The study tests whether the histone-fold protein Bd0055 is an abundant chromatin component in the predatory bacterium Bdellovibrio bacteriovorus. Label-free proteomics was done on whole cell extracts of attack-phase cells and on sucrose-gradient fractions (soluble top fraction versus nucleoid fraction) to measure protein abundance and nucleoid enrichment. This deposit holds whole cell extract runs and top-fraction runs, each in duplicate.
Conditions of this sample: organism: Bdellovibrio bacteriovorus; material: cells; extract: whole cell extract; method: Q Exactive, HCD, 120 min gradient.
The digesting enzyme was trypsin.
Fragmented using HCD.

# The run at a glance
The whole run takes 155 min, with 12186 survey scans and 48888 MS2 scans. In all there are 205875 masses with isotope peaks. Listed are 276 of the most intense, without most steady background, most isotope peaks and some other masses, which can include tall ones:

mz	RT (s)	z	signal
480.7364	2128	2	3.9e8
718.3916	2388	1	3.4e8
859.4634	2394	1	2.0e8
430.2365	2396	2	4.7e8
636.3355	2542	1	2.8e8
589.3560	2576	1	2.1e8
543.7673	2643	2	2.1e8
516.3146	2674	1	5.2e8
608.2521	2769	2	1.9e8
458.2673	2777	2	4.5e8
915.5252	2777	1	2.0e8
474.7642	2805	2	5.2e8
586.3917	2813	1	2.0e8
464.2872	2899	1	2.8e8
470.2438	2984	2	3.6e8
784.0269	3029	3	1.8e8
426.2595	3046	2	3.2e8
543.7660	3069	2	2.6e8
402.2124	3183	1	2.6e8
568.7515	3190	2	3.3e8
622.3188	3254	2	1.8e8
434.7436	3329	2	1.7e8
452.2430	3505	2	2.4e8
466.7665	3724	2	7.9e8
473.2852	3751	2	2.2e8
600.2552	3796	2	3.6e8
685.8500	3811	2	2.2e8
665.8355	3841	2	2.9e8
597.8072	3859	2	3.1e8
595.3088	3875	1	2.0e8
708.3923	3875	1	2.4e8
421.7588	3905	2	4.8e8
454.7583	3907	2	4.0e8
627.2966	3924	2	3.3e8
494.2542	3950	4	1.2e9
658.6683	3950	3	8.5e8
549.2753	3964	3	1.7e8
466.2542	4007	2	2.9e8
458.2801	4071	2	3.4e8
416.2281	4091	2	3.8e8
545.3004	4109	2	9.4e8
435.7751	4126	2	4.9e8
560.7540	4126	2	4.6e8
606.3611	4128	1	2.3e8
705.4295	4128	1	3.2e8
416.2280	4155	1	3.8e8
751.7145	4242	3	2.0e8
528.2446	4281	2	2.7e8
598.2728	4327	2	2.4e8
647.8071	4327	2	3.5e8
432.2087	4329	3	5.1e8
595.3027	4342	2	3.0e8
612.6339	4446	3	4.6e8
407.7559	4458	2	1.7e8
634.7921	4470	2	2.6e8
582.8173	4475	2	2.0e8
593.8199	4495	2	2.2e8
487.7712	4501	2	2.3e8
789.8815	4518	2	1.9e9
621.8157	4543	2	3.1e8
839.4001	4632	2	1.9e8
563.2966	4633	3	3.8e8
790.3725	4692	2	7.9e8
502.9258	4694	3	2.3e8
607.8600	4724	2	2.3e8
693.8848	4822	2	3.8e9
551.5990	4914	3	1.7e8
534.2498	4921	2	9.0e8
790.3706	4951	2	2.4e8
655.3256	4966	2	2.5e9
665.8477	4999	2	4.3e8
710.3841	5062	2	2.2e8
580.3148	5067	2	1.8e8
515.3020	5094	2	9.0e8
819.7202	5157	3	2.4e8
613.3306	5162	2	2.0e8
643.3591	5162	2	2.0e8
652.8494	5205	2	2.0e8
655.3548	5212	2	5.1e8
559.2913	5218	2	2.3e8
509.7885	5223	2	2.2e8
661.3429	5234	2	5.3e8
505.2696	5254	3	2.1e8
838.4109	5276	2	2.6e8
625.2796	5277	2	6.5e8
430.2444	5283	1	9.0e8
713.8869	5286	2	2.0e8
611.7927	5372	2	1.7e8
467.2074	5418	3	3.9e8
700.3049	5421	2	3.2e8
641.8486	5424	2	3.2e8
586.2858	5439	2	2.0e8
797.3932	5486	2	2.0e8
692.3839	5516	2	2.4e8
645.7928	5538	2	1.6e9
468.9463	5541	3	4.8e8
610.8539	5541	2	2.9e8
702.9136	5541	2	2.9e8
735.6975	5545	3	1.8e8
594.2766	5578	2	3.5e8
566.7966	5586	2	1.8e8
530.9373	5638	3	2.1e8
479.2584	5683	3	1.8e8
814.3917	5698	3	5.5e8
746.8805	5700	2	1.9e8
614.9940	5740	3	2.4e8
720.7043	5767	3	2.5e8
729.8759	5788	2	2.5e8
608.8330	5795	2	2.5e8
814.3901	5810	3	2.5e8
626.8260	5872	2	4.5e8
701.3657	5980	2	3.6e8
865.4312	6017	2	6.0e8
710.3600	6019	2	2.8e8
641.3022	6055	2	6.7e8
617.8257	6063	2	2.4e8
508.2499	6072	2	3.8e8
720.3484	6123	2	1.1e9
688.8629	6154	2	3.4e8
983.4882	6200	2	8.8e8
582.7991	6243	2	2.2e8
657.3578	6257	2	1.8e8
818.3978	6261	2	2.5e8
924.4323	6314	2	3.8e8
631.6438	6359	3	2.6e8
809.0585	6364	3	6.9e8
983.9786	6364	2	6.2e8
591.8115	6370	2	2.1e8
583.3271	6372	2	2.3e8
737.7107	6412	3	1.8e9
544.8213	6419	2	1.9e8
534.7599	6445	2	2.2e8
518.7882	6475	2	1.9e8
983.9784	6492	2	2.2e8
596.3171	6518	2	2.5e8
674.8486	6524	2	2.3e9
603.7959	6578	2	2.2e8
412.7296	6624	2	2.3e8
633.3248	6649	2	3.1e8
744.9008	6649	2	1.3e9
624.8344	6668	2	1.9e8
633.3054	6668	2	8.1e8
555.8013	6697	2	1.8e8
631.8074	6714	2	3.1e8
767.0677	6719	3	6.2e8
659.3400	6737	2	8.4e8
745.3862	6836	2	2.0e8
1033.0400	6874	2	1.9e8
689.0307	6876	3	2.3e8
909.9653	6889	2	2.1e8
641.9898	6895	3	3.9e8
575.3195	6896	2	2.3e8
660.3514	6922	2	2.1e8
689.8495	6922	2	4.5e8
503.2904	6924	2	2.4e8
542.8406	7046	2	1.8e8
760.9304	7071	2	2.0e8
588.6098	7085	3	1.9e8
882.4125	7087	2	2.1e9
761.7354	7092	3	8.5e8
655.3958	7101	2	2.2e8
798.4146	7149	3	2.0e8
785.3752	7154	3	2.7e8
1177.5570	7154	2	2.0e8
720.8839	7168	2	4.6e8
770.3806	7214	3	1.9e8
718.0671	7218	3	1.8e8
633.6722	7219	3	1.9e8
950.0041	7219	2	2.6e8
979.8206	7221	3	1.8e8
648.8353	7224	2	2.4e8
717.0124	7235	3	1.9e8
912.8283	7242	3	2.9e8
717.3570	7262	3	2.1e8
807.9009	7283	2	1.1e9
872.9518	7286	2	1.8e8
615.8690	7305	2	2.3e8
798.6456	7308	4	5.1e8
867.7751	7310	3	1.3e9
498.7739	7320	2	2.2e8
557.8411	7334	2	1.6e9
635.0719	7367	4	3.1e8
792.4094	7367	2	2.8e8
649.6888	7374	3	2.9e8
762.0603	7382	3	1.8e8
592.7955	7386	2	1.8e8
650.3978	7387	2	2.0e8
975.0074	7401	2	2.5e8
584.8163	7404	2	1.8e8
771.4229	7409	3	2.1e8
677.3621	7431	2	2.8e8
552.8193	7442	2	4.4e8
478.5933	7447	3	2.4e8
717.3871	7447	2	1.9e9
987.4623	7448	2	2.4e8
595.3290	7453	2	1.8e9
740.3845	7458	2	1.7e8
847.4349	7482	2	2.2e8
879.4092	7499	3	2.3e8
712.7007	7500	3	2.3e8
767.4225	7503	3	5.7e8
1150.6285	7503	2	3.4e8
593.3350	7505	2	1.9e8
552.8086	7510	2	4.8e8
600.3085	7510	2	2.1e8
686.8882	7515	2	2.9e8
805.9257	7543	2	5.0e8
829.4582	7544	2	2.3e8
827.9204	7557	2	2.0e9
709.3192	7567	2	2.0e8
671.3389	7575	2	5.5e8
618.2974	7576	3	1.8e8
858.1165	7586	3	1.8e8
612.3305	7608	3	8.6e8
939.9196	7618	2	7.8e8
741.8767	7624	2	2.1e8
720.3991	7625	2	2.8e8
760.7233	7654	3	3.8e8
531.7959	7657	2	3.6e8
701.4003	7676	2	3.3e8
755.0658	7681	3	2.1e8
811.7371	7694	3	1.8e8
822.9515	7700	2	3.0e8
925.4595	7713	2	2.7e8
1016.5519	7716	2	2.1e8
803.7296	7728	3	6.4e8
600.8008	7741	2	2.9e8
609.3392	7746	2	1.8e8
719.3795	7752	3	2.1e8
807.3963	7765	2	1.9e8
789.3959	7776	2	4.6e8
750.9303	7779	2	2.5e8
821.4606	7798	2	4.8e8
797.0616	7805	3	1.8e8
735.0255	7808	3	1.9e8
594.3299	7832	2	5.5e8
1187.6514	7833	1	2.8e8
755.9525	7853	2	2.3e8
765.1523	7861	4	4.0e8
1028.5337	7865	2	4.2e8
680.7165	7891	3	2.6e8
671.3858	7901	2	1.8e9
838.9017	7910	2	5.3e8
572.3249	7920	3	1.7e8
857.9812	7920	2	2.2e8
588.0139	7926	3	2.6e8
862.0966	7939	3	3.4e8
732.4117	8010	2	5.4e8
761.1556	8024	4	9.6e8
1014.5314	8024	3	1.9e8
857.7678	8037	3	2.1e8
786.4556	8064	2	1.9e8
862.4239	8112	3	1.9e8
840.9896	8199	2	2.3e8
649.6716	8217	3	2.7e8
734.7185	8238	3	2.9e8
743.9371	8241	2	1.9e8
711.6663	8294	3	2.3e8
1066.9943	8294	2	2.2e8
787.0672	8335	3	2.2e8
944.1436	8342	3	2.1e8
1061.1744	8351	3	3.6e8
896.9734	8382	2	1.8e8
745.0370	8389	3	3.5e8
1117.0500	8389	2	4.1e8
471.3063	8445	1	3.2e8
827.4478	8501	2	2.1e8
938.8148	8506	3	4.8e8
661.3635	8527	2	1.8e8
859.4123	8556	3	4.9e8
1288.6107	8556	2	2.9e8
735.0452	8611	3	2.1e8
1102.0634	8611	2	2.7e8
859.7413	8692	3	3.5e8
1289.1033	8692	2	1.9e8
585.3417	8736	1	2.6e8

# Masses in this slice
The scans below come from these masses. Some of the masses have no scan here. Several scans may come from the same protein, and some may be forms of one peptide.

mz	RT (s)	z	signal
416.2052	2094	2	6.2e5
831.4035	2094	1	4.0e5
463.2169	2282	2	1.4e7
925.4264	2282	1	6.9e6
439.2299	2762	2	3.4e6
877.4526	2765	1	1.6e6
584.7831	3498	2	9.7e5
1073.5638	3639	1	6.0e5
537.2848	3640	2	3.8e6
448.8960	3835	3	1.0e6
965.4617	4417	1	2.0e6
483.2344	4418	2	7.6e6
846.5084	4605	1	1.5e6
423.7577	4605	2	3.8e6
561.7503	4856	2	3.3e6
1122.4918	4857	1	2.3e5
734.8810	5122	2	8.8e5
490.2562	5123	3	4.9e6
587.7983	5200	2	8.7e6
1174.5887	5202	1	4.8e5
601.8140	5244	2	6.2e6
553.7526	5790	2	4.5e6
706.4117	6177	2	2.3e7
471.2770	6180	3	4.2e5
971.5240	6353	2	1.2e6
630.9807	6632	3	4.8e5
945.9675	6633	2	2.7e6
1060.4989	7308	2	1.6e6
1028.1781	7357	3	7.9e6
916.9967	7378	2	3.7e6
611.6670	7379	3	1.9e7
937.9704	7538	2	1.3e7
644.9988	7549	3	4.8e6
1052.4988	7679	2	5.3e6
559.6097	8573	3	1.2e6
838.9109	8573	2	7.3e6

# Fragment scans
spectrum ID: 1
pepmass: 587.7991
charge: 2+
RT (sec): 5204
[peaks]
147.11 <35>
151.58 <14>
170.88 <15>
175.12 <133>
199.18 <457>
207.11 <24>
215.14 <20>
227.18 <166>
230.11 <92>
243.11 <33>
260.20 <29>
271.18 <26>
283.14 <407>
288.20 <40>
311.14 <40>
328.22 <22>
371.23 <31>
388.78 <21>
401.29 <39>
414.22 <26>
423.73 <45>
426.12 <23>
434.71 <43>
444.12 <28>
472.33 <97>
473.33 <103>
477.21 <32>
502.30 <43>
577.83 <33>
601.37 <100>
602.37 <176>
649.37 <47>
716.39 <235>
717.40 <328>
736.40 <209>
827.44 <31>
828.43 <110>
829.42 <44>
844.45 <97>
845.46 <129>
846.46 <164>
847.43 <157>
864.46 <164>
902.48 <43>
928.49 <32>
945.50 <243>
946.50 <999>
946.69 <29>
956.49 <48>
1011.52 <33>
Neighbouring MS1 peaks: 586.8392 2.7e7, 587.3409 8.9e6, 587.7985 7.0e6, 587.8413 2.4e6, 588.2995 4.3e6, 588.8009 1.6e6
Peak annotations:
283.14,a2
736.40,y6
864.46,y7
847.43,y7-NH3
649.37,y5
423.73,y7-H2O++
502.30,y4
311.14,b2
147.11,y1
1011.52,y8
477.21,internal QSFN
371.23,y3-NH3
260.20,y2
Assignment: YFQSFNQLK (prob. 0.99)
Apparently also in the isolation window: LITQDEAILR, charge 2, m/z 586.34; its peaks: y1 175.12, b2 227.18, y2 288.20, b3 328.22, y3 401.29, y4 472.33, y5 601.37, y6 716.39, y7 844.45, y8 945.50

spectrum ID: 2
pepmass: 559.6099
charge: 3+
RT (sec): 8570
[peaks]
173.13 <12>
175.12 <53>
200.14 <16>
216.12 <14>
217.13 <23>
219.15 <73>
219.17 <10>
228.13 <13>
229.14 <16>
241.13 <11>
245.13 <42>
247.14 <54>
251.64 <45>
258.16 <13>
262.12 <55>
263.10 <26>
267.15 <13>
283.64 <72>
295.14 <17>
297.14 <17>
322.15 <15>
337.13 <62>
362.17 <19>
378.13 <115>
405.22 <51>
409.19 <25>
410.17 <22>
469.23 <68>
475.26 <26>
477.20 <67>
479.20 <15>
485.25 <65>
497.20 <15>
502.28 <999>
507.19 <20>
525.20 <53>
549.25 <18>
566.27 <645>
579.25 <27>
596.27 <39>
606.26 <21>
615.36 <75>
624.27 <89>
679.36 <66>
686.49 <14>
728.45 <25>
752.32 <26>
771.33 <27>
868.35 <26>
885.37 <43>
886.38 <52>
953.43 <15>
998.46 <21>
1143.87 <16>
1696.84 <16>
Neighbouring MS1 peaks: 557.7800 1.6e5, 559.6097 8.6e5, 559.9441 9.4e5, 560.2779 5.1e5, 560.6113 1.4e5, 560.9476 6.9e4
Peak annotations:
502.28,y4-CH4SO
566.27,y4
378.13,internal FDD
624.27,b5
615.36,y5-CH4SO
219.15,a2
283.64,y4++
469.23,y3
477.20,b4
679.36,y5
247.14,b2
175.12,y1
525.20,internal FDDF
405.22,y3-CH4SO
251.64,y4-CH4SO++
885.37,b7
596.27,a5
771.33,b6
868.35,b7-NH3
728.45,y6-CH4SO
409.19,internal FFN
606.26,b5-H2O
998.46,b8
362.17,b3
549.25,y4-NH3
322.15,y2
258.16,y2-CH4SO
Assignment: VFDDFFNLLPFM(ox)R (prob. 0.99)

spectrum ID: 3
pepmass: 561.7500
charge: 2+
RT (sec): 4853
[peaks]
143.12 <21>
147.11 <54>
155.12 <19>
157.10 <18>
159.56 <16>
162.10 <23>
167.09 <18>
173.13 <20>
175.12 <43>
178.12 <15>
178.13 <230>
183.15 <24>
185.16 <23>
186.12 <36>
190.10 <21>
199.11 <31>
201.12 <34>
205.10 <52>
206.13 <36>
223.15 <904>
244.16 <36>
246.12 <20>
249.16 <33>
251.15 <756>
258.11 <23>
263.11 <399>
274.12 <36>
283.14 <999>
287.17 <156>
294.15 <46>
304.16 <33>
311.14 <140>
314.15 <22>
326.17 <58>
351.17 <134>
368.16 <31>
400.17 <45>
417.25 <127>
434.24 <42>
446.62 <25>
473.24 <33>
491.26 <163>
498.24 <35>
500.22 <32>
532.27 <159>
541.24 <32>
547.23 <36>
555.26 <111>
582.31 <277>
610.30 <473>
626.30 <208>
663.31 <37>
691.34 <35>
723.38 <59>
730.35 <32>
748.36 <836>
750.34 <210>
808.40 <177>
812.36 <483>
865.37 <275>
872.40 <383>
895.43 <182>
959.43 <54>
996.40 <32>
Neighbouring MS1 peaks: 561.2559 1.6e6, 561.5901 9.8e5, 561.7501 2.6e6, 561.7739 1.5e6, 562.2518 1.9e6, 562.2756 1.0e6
Peak annotations:
283.14,a2
748.36,y8-CH4SO
812.36,y8
626.30,y6
895.43,y9-CH4SO
491.26,y5-CH4SO
287.17,y3-CH4SO
311.14,b2
351.17,y3
555.26,y5
147.11,y1
959.43,y9
294.15,y2
434.24,y4-CH4SO
691.34,y7-CH4SO
498.24,y4
368.16,b3
258.11,internal GEA
Assignment: YFGEAGFGM(ox)K (prob. 0.99)

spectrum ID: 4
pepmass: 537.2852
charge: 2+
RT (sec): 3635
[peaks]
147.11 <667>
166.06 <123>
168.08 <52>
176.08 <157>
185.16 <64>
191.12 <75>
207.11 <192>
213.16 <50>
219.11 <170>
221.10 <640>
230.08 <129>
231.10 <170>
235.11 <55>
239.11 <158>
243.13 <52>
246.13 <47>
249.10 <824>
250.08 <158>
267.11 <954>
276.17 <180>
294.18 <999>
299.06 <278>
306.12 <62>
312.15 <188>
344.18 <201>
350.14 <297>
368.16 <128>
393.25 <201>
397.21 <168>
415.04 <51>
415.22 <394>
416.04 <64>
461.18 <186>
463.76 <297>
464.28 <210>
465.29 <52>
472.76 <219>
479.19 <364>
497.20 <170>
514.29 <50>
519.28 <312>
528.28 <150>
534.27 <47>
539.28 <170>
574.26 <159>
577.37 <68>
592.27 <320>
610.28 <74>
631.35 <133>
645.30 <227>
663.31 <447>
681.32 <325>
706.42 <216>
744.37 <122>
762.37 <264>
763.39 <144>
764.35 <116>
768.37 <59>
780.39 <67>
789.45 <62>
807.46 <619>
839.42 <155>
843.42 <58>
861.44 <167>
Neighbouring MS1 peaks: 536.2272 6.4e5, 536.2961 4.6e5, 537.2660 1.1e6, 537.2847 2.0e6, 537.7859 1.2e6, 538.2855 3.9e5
Peak annotations:
294.18,y2
267.11,b2
249.10,b2-H2O
147.11,y1
807.46,y7
663.31,b6-H2O
415.22,internal TEIA
479.19,b4-H2O
681.32,b6
592.27,b5-H2O
463.76,y8-H2O++
350.14,b3-H2O
762.37,b7-H2O
472.76,y8++
706.42,y6
464.28,y4
344.18,internal TEI
393.25,y3
276.17,y2-H2O
497.20,b4
231.10,internal TE
239.11,a2
528.28,p-H2O++
368.16,b3
610.28,b5
577.37,y5
780.39,b7
789.45,y7-H2O
243.13,internal EI
Assignment: EHTEIAVFK (prob. 0.99)

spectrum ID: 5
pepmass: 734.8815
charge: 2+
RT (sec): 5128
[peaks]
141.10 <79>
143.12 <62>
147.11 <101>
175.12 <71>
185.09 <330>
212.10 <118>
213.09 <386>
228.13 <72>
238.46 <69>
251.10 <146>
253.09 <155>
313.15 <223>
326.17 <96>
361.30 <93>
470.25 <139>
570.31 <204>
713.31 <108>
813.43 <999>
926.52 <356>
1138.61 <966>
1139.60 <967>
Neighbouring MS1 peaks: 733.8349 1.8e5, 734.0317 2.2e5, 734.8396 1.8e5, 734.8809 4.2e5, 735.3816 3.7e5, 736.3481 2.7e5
Peak annotations:
813.43,y7
1139.60,y10 iso1
1138.61,y10
213.09,internal PD
926.52,y8
185.09,internal PD-CO
313.15,b4-H2O
470.25,y4
212.10,b3-H2O
326.17,internal PDL
175.12,y1
Assignment: AGTTPDLPFVHSAR (prob. 0.90)

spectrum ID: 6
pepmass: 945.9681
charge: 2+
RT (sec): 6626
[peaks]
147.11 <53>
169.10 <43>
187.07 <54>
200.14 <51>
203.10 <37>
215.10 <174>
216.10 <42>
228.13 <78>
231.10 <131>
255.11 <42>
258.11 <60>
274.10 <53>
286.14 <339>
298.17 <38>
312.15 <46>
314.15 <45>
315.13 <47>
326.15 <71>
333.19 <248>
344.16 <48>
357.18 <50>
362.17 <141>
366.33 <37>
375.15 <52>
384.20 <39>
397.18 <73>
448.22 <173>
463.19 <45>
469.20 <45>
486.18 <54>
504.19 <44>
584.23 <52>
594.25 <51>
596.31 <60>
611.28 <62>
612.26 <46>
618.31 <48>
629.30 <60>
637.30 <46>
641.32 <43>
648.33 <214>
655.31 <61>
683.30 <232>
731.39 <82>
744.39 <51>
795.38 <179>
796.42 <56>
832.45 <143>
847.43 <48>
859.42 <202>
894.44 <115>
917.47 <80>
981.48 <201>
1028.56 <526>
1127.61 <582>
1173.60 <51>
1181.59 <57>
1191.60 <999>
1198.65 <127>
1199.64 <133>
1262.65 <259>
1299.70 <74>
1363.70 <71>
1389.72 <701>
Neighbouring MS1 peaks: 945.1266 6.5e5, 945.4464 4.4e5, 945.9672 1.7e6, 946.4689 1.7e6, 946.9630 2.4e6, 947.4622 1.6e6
Peak annotations:
1191.60,y10
1127.61,y10-CH4SO
286.14,b3
1262.65,y11
333.19,y2
683.30,b8-NH3
648.33,y5
981.48,y8
795.38,y6
215.10,b2
448.22,y3
1198.65,y11-CH4SO
894.44,y7
917.47,y8-CH4SO
1299.70,y12-CH4SO
1363.70,y12
611.28,b7-H2O
258.11,internal DAA
596.31,y10++
187.07,internal DA
147.11,y1
1173.60,y10-H2O
357.18,b4
344.16,internal AGNT
315.13,internal DAAG
612.26,b7-NH3
463.19,internal M(ox)TVD
314.15,internal AAGN
169.10,internal AP
216.10,internal NT
298.17,internal PLS
Assignment: VDAAGNTAPLSVM(ox)TVDWK (prob. 0.99)

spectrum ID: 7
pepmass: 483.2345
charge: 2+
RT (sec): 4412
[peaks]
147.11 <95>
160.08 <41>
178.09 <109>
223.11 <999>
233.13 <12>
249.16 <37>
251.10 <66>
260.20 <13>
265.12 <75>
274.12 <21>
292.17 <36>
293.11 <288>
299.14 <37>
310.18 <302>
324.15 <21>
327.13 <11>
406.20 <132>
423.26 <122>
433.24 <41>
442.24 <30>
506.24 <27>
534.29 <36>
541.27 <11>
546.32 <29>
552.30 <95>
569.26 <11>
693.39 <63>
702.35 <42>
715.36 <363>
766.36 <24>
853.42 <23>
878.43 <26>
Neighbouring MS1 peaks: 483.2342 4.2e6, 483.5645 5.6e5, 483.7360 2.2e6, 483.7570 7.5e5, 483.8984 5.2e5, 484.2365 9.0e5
Peak annotations:
223.11,a2
715.36,y5
310.18,y2
293.11,internal YE
406.20,internal YEI
423.26,y3
147.11,y1
552.30,y4
265.12,internal YE-CO
251.10,b2
299.14,internal YY-CO
534.29,y4-H2O
292.17,y2-H2O
878.43,y6
327.13,internal YY
Assignment: SYYEIYK (prob. 0.99)

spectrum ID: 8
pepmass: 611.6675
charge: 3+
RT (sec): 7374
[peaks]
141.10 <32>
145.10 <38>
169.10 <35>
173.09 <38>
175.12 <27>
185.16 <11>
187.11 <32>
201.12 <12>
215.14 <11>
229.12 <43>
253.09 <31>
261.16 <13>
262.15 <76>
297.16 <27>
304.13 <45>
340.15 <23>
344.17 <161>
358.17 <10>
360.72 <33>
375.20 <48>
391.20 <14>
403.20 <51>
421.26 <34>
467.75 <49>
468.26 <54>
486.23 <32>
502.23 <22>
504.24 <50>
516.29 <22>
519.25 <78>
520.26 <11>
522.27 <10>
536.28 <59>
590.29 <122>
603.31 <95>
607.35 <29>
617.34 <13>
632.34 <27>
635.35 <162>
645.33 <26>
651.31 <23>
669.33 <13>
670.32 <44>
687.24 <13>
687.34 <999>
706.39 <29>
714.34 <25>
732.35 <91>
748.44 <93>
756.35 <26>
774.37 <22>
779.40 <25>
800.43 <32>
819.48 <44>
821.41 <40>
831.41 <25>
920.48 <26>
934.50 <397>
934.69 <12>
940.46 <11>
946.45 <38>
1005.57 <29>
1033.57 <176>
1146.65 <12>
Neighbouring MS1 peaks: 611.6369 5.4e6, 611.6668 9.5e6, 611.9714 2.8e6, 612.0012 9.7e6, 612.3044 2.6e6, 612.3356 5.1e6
Peak annotations:
687.34,y6
934.50,b9
1033.57,b10
635.35,b6
344.17,y6++
590.29,y5
748.44,b7
519.25,y4
262.15,y2
536.28,b5
468.26,b9++ iso1
467.75,b9++
670.32,y6-NH3
819.48,b8
169.10,internal PA
421.26,b4
800.43,y7
141.10,internal PA-CO
253.09,internal HD
607.35,a6
1005.57,a10
297.16,internal PAQ
175.12,y1
502.23,y4-NH3
391.20,y3
669.33,y6-H2O
617.34,b6-H2O
1146.65,b11
Assignment: LGIHDVIADVIPAQESR (prob. 0.99)

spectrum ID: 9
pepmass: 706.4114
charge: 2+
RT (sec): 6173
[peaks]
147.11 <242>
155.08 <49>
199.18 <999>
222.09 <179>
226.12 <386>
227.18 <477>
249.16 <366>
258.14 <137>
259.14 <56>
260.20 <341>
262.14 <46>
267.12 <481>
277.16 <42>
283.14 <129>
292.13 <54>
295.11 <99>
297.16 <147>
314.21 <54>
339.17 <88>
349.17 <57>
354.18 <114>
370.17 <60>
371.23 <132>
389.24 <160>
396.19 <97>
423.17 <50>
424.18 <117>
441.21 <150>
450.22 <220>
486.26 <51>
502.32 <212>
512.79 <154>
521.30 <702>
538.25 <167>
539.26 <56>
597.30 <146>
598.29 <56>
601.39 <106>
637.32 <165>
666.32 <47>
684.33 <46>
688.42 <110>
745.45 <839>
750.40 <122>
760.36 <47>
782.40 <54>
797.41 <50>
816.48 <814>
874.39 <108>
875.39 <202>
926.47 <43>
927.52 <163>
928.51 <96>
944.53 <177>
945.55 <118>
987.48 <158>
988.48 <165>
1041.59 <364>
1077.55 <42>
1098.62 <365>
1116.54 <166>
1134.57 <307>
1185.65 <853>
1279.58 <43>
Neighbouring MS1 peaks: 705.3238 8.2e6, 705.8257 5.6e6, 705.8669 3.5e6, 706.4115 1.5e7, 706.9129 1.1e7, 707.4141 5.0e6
Peak annotations:
199.18,a2
1185.65,y12
745.45,y7
816.48,y8
521.30,y10++
227.18,b2
226.12,internal PQ
1098.62,y11
1041.59,y10
260.20,y2
147.11,y1
502.32,y4
944.53,y9
389.24,y3
512.79,y10-NH3++
441.21,internal PQAGS
297.16,internal PQA
258.14,internal LSG
371.23,b4
283.14,internal GPQ
354.18,internal GPQA
688.42,y6
601.39,y5
370.17,internal SGPQ
314.21,b3
155.08,internal GP
Assignment: ILSGPQAGSVLELK (prob. 0.99)
Apparently also in the isolation window: MYQINYFTSDK, charge 2, m/z 705.32; its peaks: y2 262.14, b2 295.11, y3 349.17, b3 423.17, y4 450.22, y7 874.39, y8 987.48

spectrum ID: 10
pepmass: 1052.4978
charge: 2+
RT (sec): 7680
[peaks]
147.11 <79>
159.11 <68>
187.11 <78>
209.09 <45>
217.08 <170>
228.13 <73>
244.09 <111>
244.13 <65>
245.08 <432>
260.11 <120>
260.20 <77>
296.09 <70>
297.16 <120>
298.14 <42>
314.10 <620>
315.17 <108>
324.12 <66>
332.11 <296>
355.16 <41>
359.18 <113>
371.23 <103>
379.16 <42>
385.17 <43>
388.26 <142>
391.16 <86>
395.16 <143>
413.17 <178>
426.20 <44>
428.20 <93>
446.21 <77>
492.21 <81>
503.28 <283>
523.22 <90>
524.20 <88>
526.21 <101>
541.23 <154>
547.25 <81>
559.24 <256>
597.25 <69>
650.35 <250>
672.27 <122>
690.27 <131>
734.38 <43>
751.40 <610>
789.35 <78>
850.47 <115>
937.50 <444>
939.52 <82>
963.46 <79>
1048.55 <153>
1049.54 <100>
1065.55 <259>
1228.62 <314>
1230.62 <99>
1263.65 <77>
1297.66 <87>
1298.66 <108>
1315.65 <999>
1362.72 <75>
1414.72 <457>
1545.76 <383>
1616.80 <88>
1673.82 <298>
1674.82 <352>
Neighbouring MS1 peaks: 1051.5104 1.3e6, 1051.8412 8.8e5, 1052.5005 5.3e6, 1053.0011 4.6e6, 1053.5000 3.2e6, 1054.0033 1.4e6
Peak annotations:
1315.65,y11
314.10,b3-H2O
751.40,y6
1414.72,y12
937.50,y8
245.08,b2
1545.76,y13
1674.82,y15 iso1
1228.62,y10
1673.82,y15
332.11,b3
503.28,y4
1065.55,y9
559.24,b6
650.35,y5
413.17,b4-H2O
217.08,a2
541.23,b6-H2O
388.26,y3
690.27,b7
672.27,b7-H2O
297.16,internal QSV-H2O
260.11,internal GAM
850.47,y7
359.18,internal VGAM
244.09,internal DQ
315.17,internal QSV
371.23,y3-NH3
1616.80,y14
391.16,internal FDQ
492.21,internal TFDQ
147.11,y1
187.11,internal SV
789.35,b8
260.20,y2
228.13,internal VGA
159.11,internal SV-CO
244.13,internal SVG
734.38,y6-NH3
379.16,internal SYQ
Assignment: DESVGAMVSYQSVTFDQLK (prob. 0.99)

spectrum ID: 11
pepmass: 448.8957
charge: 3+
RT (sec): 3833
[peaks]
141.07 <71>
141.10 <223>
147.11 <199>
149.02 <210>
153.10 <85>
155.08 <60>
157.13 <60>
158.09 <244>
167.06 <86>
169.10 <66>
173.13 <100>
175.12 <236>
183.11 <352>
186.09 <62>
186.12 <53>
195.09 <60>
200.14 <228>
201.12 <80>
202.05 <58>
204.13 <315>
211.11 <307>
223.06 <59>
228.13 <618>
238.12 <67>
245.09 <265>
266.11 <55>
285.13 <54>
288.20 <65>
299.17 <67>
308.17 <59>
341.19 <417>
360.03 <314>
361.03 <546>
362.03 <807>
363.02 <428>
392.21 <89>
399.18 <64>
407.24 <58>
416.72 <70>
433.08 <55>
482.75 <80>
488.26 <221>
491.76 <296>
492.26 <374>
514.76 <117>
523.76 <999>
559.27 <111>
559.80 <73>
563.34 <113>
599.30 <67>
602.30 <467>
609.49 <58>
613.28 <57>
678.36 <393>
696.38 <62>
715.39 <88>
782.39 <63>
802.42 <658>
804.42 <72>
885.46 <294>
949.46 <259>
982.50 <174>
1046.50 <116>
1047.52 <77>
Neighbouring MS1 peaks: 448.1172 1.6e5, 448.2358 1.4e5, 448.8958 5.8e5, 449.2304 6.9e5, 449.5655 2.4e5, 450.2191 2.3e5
Peak annotations:
523.76,y9++
802.42,y7
228.13,b2
602.30,y5
341.19,y3
183.11,internal SL-H2O
204.13,y2
211.11,b2-NH3
885.46,y8-CH4SO
245.09,internal PM(ox)
949.46,y8
158.09,internal NA-CO
200.14,a2
141.10,internal AP-CO
488.26,y4
147.11,y1
982.50,y9-CH4SO
514.76,y9-H2O++
1046.50,y9
559.27,y10++
173.13,internal SL-CO
715.39,y6
201.12,internal SL
299.17,b3
169.10,internal AP
399.18,internal NFH
186.09,internal NA
195.09,internal HG
285.13,internal FH
186.12,y2-H2O
Assignment: LNAPM(ox)SLNFHGK (prob. 0.99)

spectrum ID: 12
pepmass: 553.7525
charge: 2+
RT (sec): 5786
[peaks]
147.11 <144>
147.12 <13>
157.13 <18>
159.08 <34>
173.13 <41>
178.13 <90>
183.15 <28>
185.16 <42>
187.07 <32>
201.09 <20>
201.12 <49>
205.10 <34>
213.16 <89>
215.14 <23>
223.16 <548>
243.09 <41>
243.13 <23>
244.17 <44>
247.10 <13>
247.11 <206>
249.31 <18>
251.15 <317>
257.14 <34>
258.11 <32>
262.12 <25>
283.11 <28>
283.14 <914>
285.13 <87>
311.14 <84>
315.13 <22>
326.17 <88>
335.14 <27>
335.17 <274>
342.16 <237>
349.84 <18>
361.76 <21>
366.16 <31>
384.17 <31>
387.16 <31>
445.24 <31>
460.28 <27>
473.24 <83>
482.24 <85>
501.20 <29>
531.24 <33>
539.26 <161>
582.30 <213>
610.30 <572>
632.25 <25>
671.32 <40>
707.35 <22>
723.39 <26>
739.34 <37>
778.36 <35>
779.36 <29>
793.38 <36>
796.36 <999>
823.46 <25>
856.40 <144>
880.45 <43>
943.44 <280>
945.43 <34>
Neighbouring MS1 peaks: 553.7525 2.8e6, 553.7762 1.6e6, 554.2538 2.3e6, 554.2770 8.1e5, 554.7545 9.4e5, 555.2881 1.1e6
Compared with scan 3, the neutral mass is about 15.99 Da lighter. The peaks in common include scan 3's b2 and y1. Shifted by that mass: that scan's y3 to 335.17, y4 to 482.24, y5 to 539.26, y6 to 610.30, y8 to 796.36.
Peak annotations:
796.36,y8
283.14,a2
610.30,y6
943.44,y9
335.17,y3
539.26,y5
147.11,y1
482.24,y4
311.14,b2
739.34,y7
159.08,internal GE-CO
205.10,internal FG
258.11,internal GEA
187.07,internal GE
262.12,internal GFG
315.13,internal GEAG
201.09,internal EA
Assignment: YFGEAGFGMK (prob. 0.99)

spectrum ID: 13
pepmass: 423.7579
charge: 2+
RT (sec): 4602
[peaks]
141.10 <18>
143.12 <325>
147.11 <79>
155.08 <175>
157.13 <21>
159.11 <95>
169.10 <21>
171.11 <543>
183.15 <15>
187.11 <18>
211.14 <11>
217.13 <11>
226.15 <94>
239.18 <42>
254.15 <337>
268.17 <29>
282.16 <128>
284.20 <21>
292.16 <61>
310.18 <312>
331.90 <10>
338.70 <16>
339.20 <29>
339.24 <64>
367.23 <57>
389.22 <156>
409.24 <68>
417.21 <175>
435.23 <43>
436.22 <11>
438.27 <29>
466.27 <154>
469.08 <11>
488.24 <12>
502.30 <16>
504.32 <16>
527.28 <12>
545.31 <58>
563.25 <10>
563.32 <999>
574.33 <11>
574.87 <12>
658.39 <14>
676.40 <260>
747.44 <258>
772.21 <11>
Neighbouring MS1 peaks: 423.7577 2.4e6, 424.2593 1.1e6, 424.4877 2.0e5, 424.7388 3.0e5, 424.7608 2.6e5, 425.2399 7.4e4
Peak annotations:
563.32,y5
171.11,b2
254.15,internal PGV
143.12,a2
310.18,y2
676.40,y6
747.44,y7
155.08,internal PG
417.21,internal PGVY
466.27,y4
282.16,y5++
147.11,y1
409.24,y3
292.16,y2-H2O
367.23,internal LPGV
339.20,internal ALPG
268.17,internal LPG
438.27,b5
284.20,b3
338.70,y6++
183.15,internal LP-CO
211.14,internal LP
Assignment: VALPGVYK (prob. 0.99)

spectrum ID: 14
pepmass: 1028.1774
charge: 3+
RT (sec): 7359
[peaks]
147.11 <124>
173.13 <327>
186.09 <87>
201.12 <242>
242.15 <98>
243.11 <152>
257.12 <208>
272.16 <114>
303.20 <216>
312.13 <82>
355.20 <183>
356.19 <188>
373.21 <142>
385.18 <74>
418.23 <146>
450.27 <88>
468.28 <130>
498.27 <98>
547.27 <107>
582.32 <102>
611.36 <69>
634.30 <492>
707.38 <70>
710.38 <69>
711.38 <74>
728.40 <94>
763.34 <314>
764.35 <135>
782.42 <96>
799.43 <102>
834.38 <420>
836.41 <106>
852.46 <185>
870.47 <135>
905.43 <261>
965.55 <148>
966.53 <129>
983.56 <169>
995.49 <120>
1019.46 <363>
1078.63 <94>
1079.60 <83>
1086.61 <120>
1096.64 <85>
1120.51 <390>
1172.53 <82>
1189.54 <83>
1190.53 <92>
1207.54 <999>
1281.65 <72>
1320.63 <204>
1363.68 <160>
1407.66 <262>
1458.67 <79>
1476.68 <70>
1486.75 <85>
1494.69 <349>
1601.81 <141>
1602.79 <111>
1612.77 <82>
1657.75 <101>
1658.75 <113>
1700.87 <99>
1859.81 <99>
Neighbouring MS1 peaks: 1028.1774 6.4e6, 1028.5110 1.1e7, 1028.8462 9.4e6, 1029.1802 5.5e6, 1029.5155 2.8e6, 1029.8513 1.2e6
Peak annotations:
1207.54,y12
634.30,y6
834.38,y8
1120.51,y11
1019.46,y10
1494.69,y15
173.13,a2
763.34,y7
1407.66,y14
905.43,y9
201.12,b2
303.20,y3
257.12,internal NAA
1320.63,y13
356.19,internal LNQ
852.46,b9-H2O
355.20,b4-H2O
983.56,b10
243.11,internal NQ
965.55,b10-H2O
418.23,y4
373.21,b4
870.47,b9
468.28,b5-H2O
966.53,b10-NH3
147.11,y1
272.16,b3
1658.75,y16 iso1
547.27,y5
799.43,b8
582.32,b6-H2O
1657.75,y16
242.15,internal LQ
1078.63,b11-H2O
728.40,b7
1190.53,y12-H2O iso1
186.09,internal NA
1096.64,b11
1189.54,y12-H2O
1079.60,b11-NH3
711.38,b7-NH3
385.18,internal NQAA
1476.68,y15-H2O
710.38,b7-H2O
Assignment: TVATLNQAALLQNSYSSLSTNAAESEDGVK (prob. 0.99)

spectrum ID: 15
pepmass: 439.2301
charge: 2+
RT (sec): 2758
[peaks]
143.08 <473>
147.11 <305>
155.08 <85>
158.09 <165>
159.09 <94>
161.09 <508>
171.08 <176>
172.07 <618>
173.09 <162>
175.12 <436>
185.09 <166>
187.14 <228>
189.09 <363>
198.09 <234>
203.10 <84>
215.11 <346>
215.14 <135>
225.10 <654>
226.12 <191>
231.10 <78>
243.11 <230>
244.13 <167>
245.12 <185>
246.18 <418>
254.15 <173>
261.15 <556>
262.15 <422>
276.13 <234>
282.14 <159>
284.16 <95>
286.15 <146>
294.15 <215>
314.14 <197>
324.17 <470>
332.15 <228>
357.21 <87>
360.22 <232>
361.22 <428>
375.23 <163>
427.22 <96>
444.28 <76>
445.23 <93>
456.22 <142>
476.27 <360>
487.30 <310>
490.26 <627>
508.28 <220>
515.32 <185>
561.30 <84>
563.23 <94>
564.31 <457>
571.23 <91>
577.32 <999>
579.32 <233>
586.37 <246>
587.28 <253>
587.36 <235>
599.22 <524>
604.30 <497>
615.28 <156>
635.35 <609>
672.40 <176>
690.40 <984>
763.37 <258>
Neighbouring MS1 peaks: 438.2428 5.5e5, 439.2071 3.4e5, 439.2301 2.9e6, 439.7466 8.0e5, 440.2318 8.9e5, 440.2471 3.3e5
Peak annotations:
225.10,b4-H2O
490.26,y4-NH3
172.07,b3
635.35,y6
261.15,y2
564.31,y5
215.11,a4
147.11,y1
276.13,internal AGF
360.22,y3
243.11,b4
244.13,y2-NH3
Assignment: GGGAAGFVNK (prob. 0.99)

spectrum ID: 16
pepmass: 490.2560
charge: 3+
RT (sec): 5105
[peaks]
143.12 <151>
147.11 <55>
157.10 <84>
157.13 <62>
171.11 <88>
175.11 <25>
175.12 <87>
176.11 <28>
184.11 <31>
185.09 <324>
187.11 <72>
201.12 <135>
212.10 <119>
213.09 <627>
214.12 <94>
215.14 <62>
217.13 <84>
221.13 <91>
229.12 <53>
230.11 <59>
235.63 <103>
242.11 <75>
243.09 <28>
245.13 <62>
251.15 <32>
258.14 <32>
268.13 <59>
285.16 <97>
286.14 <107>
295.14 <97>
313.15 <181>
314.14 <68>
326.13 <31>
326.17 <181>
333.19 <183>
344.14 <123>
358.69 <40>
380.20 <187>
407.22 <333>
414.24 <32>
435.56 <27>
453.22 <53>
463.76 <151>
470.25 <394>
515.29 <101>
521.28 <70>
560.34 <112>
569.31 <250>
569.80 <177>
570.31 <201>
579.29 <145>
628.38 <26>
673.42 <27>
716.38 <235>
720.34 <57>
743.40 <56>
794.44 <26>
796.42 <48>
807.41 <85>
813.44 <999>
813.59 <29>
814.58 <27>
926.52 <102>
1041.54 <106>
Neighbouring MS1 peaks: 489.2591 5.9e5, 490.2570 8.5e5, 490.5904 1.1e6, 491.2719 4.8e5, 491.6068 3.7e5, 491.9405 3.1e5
Same neutral mass as scan 5, in a different charge state and at about the same time. Shared peaks include scan 5's y1, y4, y7 and y8.
Peak annotations:
813.44,y7
213.09,internal PD
470.25,y4
407.22,y7++
185.09,internal PD-CO
569.31,y5
716.38,y6
570.31,y10++ iso1
333.19,y3
326.17,internal PDL
313.15,b4-H2O
569.80,y10++
463.76,y8++
201.12,internal DL-CO
212.10,b3-H2O
1041.54,y9
235.63,y4++
926.52,y8
175.12,y1
217.13,internal PF-CO
521.28,y9++
314.14,internal TPD
245.13,internal PF
230.11,b3
229.12,internal DL
453.22,y4-NH3
358.69,y6++
Assignment: AGTTPDLPFVHSAR (prob. 0.99)

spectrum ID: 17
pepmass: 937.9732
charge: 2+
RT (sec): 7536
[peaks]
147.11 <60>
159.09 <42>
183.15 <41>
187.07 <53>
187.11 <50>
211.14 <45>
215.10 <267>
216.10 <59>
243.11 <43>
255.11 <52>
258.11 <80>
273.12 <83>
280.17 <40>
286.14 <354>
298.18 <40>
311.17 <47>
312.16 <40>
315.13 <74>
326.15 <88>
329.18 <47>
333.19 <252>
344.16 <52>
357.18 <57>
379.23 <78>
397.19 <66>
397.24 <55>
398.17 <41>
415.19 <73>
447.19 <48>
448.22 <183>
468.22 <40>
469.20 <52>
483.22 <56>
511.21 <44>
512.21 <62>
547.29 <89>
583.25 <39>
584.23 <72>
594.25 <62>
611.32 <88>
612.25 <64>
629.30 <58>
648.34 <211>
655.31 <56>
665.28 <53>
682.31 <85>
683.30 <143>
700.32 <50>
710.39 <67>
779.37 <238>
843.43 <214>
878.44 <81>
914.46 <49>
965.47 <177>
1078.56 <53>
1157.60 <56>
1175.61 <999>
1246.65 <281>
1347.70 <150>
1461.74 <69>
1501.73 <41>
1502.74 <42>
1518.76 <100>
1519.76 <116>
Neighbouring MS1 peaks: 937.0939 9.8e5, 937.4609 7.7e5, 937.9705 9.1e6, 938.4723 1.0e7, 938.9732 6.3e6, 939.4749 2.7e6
Compared with scan 6, this peptide measures about 15.99 Da lighter. The peaks in common include scan 6's b2, b3, b4, y1, y2, y3 and y5. Moved by the same mass: scan 6's y7 to 878.44, y8 to 965.47, y10 to 1175.61, y11 to 1246.65, y12 to 1347.70.
Peak annotations:
1175.61,y10
286.14,b3
1246.65,y11
215.10,b2
333.19,y2
779.37,y6
648.34,y5
448.22,y3
965.47,y8
1347.70,y12
683.30,b8-NH3
1519.76,y14 iso1
1518.76,y14
547.29,y4
682.31,b8-H2O
273.12,internal GNT
878.44,y7
258.11,internal DAA
315.13,internal DAAG
1461.74,y13
147.11,y1
216.10,internal NT
357.18,b4
1157.60,y10-H2O
397.24,internal PLSV
1078.56,y9
187.07,internal DA
255.11,internal GNT-H2O
344.16,internal AGNT
187.11,a2
447.19,internal MTVD
329.18,a4
211.14,internal PL
511.21,b6-NH3
243.11,internal AGN
159.09,Imm-W
1502.74,y14-NH3 iso1
183.15,internal PL-CO
1501.73,y14-NH3
280.17,internal PLS-H2O
298.18,internal PLS
Assignment: VDAAGNTAPLSVMTVDWK (prob. 0.99)

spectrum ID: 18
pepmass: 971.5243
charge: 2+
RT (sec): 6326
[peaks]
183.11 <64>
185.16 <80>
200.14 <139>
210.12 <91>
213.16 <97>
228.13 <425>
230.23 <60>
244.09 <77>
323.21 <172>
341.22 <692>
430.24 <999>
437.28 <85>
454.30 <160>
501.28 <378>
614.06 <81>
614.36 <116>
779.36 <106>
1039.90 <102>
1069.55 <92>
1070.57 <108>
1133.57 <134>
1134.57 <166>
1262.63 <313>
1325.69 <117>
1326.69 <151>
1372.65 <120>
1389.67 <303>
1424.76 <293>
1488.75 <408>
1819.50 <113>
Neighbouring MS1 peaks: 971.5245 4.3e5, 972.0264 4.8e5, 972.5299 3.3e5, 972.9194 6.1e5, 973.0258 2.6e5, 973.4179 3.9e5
Peak annotations:
430.24,y4
341.22,b3
228.13,b2
1488.75,y14
501.28,y5
1389.67,y13
1424.76,b13-NH3
323.21,b3-H2O
1134.57,y11 iso1
454.30,b4
1326.69,y13-CH4SO iso1
200.14,a2
1133.57,y11
1372.65,y13-NH3
1325.69,y13-CH4SO
614.36,y6
213.16,internal VL
210.12,b2-H2O
437.28,b4-NH3
185.16,internal VL-CO
Assignment: QVLIVQQSDGM(ox)ILAPASR (prob. 0.90)

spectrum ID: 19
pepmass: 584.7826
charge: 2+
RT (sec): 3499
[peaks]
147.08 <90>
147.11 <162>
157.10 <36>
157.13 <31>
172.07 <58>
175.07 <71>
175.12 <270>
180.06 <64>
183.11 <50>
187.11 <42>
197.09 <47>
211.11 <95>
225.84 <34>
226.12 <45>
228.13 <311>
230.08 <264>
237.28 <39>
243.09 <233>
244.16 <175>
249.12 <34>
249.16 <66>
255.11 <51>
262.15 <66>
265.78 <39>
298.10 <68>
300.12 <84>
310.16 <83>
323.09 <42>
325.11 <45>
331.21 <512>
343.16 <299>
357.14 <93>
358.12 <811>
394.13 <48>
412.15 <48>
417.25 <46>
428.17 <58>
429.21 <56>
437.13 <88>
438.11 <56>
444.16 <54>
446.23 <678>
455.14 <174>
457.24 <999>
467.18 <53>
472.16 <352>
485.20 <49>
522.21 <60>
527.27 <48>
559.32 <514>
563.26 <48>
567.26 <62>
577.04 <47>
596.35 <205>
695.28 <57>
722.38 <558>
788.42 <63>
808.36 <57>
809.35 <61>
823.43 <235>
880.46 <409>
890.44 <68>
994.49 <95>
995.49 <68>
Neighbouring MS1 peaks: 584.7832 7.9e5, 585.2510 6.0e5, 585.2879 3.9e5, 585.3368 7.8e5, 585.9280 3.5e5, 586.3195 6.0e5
Peak annotations:
446.23,y4
722.38,y6
559.32,y5
331.21,y3
880.46,y8
175.12,y1
823.43,y7
994.49,y9
147.08,a2
175.07,b2
429.21,y4-NH3
Assignment: SSNGTYLN(deam)GVR (prob. 0.99)

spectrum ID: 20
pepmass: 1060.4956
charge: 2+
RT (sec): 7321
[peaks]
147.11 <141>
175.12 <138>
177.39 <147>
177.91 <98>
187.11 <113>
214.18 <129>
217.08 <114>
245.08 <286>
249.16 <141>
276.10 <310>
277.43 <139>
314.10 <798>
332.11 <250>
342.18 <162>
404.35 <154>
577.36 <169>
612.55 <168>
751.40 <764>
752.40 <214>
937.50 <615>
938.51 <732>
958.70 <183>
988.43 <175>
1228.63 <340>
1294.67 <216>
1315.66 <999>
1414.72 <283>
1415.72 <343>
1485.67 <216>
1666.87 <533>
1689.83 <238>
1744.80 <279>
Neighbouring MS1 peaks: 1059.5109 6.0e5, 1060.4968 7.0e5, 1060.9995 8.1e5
Against scan 10, the neutral mass is about 16.00 Da heavier. The peaks in common include that scan's b2, b3, y1, y6, y8, y10, y11 and y12. Shifted by that mass: that scan's y15 to 1689.83.
Peak annotations:
1315.66,y11
314.10,b3-H2O
751.40,y6
938.51,y8 iso1
937.50,y8
1415.72,y12 iso1
1228.63,y10
276.10,internal GAM(ox)
245.08,b2
1414.72,y12
332.11,b3
1689.83,y15
147.11,y1
217.08,a2
187.11,internal SV
Assignment: DESVGAM(ox)VSYQSVTFDQLK (prob. 0.99)

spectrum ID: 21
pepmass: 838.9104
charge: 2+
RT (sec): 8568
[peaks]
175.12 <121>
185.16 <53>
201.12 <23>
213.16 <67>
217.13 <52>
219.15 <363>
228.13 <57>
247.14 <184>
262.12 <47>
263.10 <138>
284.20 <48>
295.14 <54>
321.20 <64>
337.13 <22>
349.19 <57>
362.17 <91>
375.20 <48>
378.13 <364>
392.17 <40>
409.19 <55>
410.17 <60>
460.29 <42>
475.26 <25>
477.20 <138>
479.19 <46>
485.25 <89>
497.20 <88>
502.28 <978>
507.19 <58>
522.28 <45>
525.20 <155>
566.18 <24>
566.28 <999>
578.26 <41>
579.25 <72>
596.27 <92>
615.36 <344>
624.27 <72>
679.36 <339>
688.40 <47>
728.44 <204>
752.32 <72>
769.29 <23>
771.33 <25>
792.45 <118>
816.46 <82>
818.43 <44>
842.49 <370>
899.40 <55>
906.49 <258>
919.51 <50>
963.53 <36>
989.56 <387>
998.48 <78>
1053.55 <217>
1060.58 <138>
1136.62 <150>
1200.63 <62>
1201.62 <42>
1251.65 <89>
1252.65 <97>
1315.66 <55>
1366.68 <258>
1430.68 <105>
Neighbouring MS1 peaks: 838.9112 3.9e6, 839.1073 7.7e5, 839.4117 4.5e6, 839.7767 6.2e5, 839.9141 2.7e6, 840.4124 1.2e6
Same neutral mass as scan 2, at another charge and at about the same time. Recurring here: scan 2's b2, b3, b4, b5, b6, y1, y4 and y5.
Peak annotations:
566.28,y4
502.28,y4-CH4SO
989.56,y8-CH4SO
842.49,y7-CH4SO
378.13,internal FDD
219.15,a2
615.36,y5-CH4SO
679.36,y5
906.49,y7
1366.68,y11-CH4SO
1053.55,y8
728.44,y6-CH4SO
247.14,b2
525.20,internal FDDF
1136.62,y9-CH4SO
477.20,b4
175.12,y1
792.45,y6
1430.68,y11
1252.65,y10-CH4SO iso1
596.27,a5
362.17,b3
1251.65,y10-CH4SO
624.27,b5
1200.63,y9
410.17,internal DFF
1315.66,y10
409.19,internal FFN
375.20,internal FNL
771.33,b6
Assignment: VFDDFFNLLPFM(ox)R (prob. 0.99)
Apparently also in the isolation window: VLALDPPIMLM(ox)DEPFGALDALTR, charge 3, m/z 838.77; its peaks: b2 213.16, b3 284.20, y4 460.29, y6 688.40, y8 816.46, y9 963.53, y10 1060.58

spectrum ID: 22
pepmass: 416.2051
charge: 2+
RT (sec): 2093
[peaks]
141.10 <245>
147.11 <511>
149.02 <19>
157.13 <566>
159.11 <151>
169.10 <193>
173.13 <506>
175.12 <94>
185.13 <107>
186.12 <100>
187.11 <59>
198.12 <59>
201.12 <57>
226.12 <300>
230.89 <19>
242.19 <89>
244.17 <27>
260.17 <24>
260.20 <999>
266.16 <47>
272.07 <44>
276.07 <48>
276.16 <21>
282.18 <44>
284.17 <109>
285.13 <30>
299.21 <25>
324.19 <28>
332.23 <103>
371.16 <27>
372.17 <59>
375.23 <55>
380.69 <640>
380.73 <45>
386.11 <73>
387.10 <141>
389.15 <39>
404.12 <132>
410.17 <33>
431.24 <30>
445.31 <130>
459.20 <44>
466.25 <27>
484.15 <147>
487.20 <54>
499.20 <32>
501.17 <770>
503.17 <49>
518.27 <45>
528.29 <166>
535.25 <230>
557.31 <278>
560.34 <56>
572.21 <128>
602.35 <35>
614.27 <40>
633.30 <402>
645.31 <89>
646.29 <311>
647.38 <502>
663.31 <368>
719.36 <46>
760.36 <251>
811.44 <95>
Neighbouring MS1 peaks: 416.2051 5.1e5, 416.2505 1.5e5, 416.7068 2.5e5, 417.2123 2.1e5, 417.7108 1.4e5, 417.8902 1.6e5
Peak annotations:
260.20,y2
501.17,internal PQC(cam)D
380.69,y6++
147.11,y1
663.31,y5
646.29,y5-NH3
226.12,internal PQ
760.36,y6
141.10,a2
535.25,y4
169.10,b2
404.12,internal QC(cam)D
572.21,b5
645.31,y5-H2O
242.19,y2-H2O
372.17,y6-NH3++
198.12,internal PQ-CO
375.23,y3
276.07,internal C(cam)D
Assignment: APQC(cam)DIK (prob. 0.99)

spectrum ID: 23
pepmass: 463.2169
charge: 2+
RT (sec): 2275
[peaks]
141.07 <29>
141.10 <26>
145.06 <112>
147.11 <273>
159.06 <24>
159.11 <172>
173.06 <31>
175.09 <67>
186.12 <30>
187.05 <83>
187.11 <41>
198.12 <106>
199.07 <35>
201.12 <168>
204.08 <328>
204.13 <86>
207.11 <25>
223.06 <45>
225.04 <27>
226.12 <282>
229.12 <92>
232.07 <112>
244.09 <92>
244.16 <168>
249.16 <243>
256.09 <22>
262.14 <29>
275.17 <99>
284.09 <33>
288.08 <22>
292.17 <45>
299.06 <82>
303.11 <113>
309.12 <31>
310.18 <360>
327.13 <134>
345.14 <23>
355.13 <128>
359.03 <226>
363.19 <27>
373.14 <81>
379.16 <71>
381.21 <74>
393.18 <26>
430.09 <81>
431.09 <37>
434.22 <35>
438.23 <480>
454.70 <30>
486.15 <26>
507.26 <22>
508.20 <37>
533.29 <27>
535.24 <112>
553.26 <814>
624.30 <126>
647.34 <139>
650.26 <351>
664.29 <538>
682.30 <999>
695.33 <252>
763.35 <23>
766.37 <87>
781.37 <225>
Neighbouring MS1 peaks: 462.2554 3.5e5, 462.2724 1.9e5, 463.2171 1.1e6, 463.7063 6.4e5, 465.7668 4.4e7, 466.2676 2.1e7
Peak annotations:
664.29,b6
147.11,y1
249.16,a2
454.70,p-NH3++
262.14,y2
363.19,y3
Assignment: YINGDTDK (prob. 0.90)

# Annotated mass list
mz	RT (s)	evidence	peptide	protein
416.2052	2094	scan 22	APQC(cam)DIK	FHA domain-containing protein (Q6MQJ4)
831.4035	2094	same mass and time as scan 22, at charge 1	APQC(cam)DIK	FHA domain-containing protein (Q6MQJ4)
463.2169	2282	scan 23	YINGDTDK	FHA domain-containing protein (Q6MQJ4)
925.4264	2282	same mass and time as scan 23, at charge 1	YINGDTDK	FHA domain-containing protein (Q6MQJ4)
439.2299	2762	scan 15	GGGAAGFVNK	FHA domain-containing protein (Q6MQJ4)
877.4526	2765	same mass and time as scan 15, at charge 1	GGGAAGFVNK	FHA domain-containing protein (Q6MQJ4)
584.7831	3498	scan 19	SSNGTYLN(deam)GVR	FHA domain-containing protein (Q6MQJ4)
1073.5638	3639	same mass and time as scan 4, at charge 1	EHTEIAVFK	FHA domain-containing protein (Q6MQJ4)
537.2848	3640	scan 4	EHTEIAVFK	FHA domain-containing protein (Q6MQJ4)
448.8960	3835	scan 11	LNAPM(ox)SLNFHGK	Uncharacterized protein (Q6MKF8)
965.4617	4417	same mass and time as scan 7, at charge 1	SYYEIYK	Uncharacterized protein (Q6MKF8)
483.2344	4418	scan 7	SYYEIYK	Uncharacterized protein (Q6MKF8)
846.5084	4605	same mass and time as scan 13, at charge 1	VALPGVYK	FHA domain-containing protein (Q6MQJ4)
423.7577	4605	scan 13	VALPGVYK	FHA domain-containing protein (Q6MQJ4)
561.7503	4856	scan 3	YFGEAGFGM(ox)K	Uncharacterized protein (Q6MKF8)
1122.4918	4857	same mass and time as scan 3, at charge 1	YFGEAGFGM(ox)K	Uncharacterized protein (Q6MKF8)
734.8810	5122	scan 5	AGTTPDLPFVHSAR	FHA domain-containing protein (Q6MQJ4)
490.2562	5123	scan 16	AGTTPDLPFVHSAR	FHA domain-containing protein (Q6MQJ4)
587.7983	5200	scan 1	YFQSFNQLK	Uncharacterized protein (Q6MKF8)
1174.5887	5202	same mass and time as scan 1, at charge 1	YFQSFNQLK	Uncharacterized protein (Q6MKF8)
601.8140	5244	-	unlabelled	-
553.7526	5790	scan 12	YFGEAGFGMK	Uncharacterized protein (Q6MKF8)
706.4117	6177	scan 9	ILSGPQAGSVLELK	FHA domain-containing protein (Q6MQJ4)
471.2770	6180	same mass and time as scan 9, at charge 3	ILSGPQAGSVLELK	FHA domain-containing protein (Q6MQJ4)
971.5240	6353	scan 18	QVLIVQQSDGM(ox)ILAPASR	FHA domain-containing protein (Q6MQJ4)
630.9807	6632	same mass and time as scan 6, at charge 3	VDAAGNTAPLSVM(ox)TVDWK	Uncharacterized protein (Q6MKF8)
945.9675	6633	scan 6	VDAAGNTAPLSVM(ox)TVDWK	Uncharacterized protein (Q6MKF8)
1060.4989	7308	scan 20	DESVGAM(ox)VSYQSVTFDQLK	Uncharacterized protein (Q6MKF8)
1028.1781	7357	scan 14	TVATLNQAALLQNSYSSLSTNAAESEDGVK	FHA domain-containing protein (Q6MQJ4)
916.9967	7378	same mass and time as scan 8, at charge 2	LGIHDVIADVIPAQESR	FHA domain-containing protein (Q6MQJ4)
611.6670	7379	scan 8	LGIHDVIADVIPAQESR	FHA domain-containing protein (Q6MQJ4)
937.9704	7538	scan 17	VDAAGNTAPLSVMTVDWK	Uncharacterized protein (Q6MKF8)
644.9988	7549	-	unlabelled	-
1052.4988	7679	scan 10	DESVGAMVSYQSVTFDQLK	Uncharacterized protein (Q6MKF8)
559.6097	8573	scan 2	VFDDFFNLLPFM(ox)R	Uncharacterized protein (Q6MKF8)
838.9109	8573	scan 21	VFDDFFNLLPFM(ox)R	Uncharacterized protein (Q6MKF8)

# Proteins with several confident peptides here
- Scans 1, 2, 3, 6, 7, 10, 11, 12, 17, 20 and 21: 7 peptides of Uncharacterized protein (Bd2436, Q6MKF8). These scans cover residues 479-485, 538-564, 575-593, 610-622, 644-655 and 662-671 of its 699 residues.
- Scans 4, 5, 8, 9, 13, 14, 15, 16, 18, 19, 22 and 23: 11 peptides of FHA domain-containing protein (Bd0472, Q6MQJ4). These scans cover residues 6-19, 28-34, 43-51, 61-71, 83-99, 184-191, 243-304 and 428-445 of its 557 residues.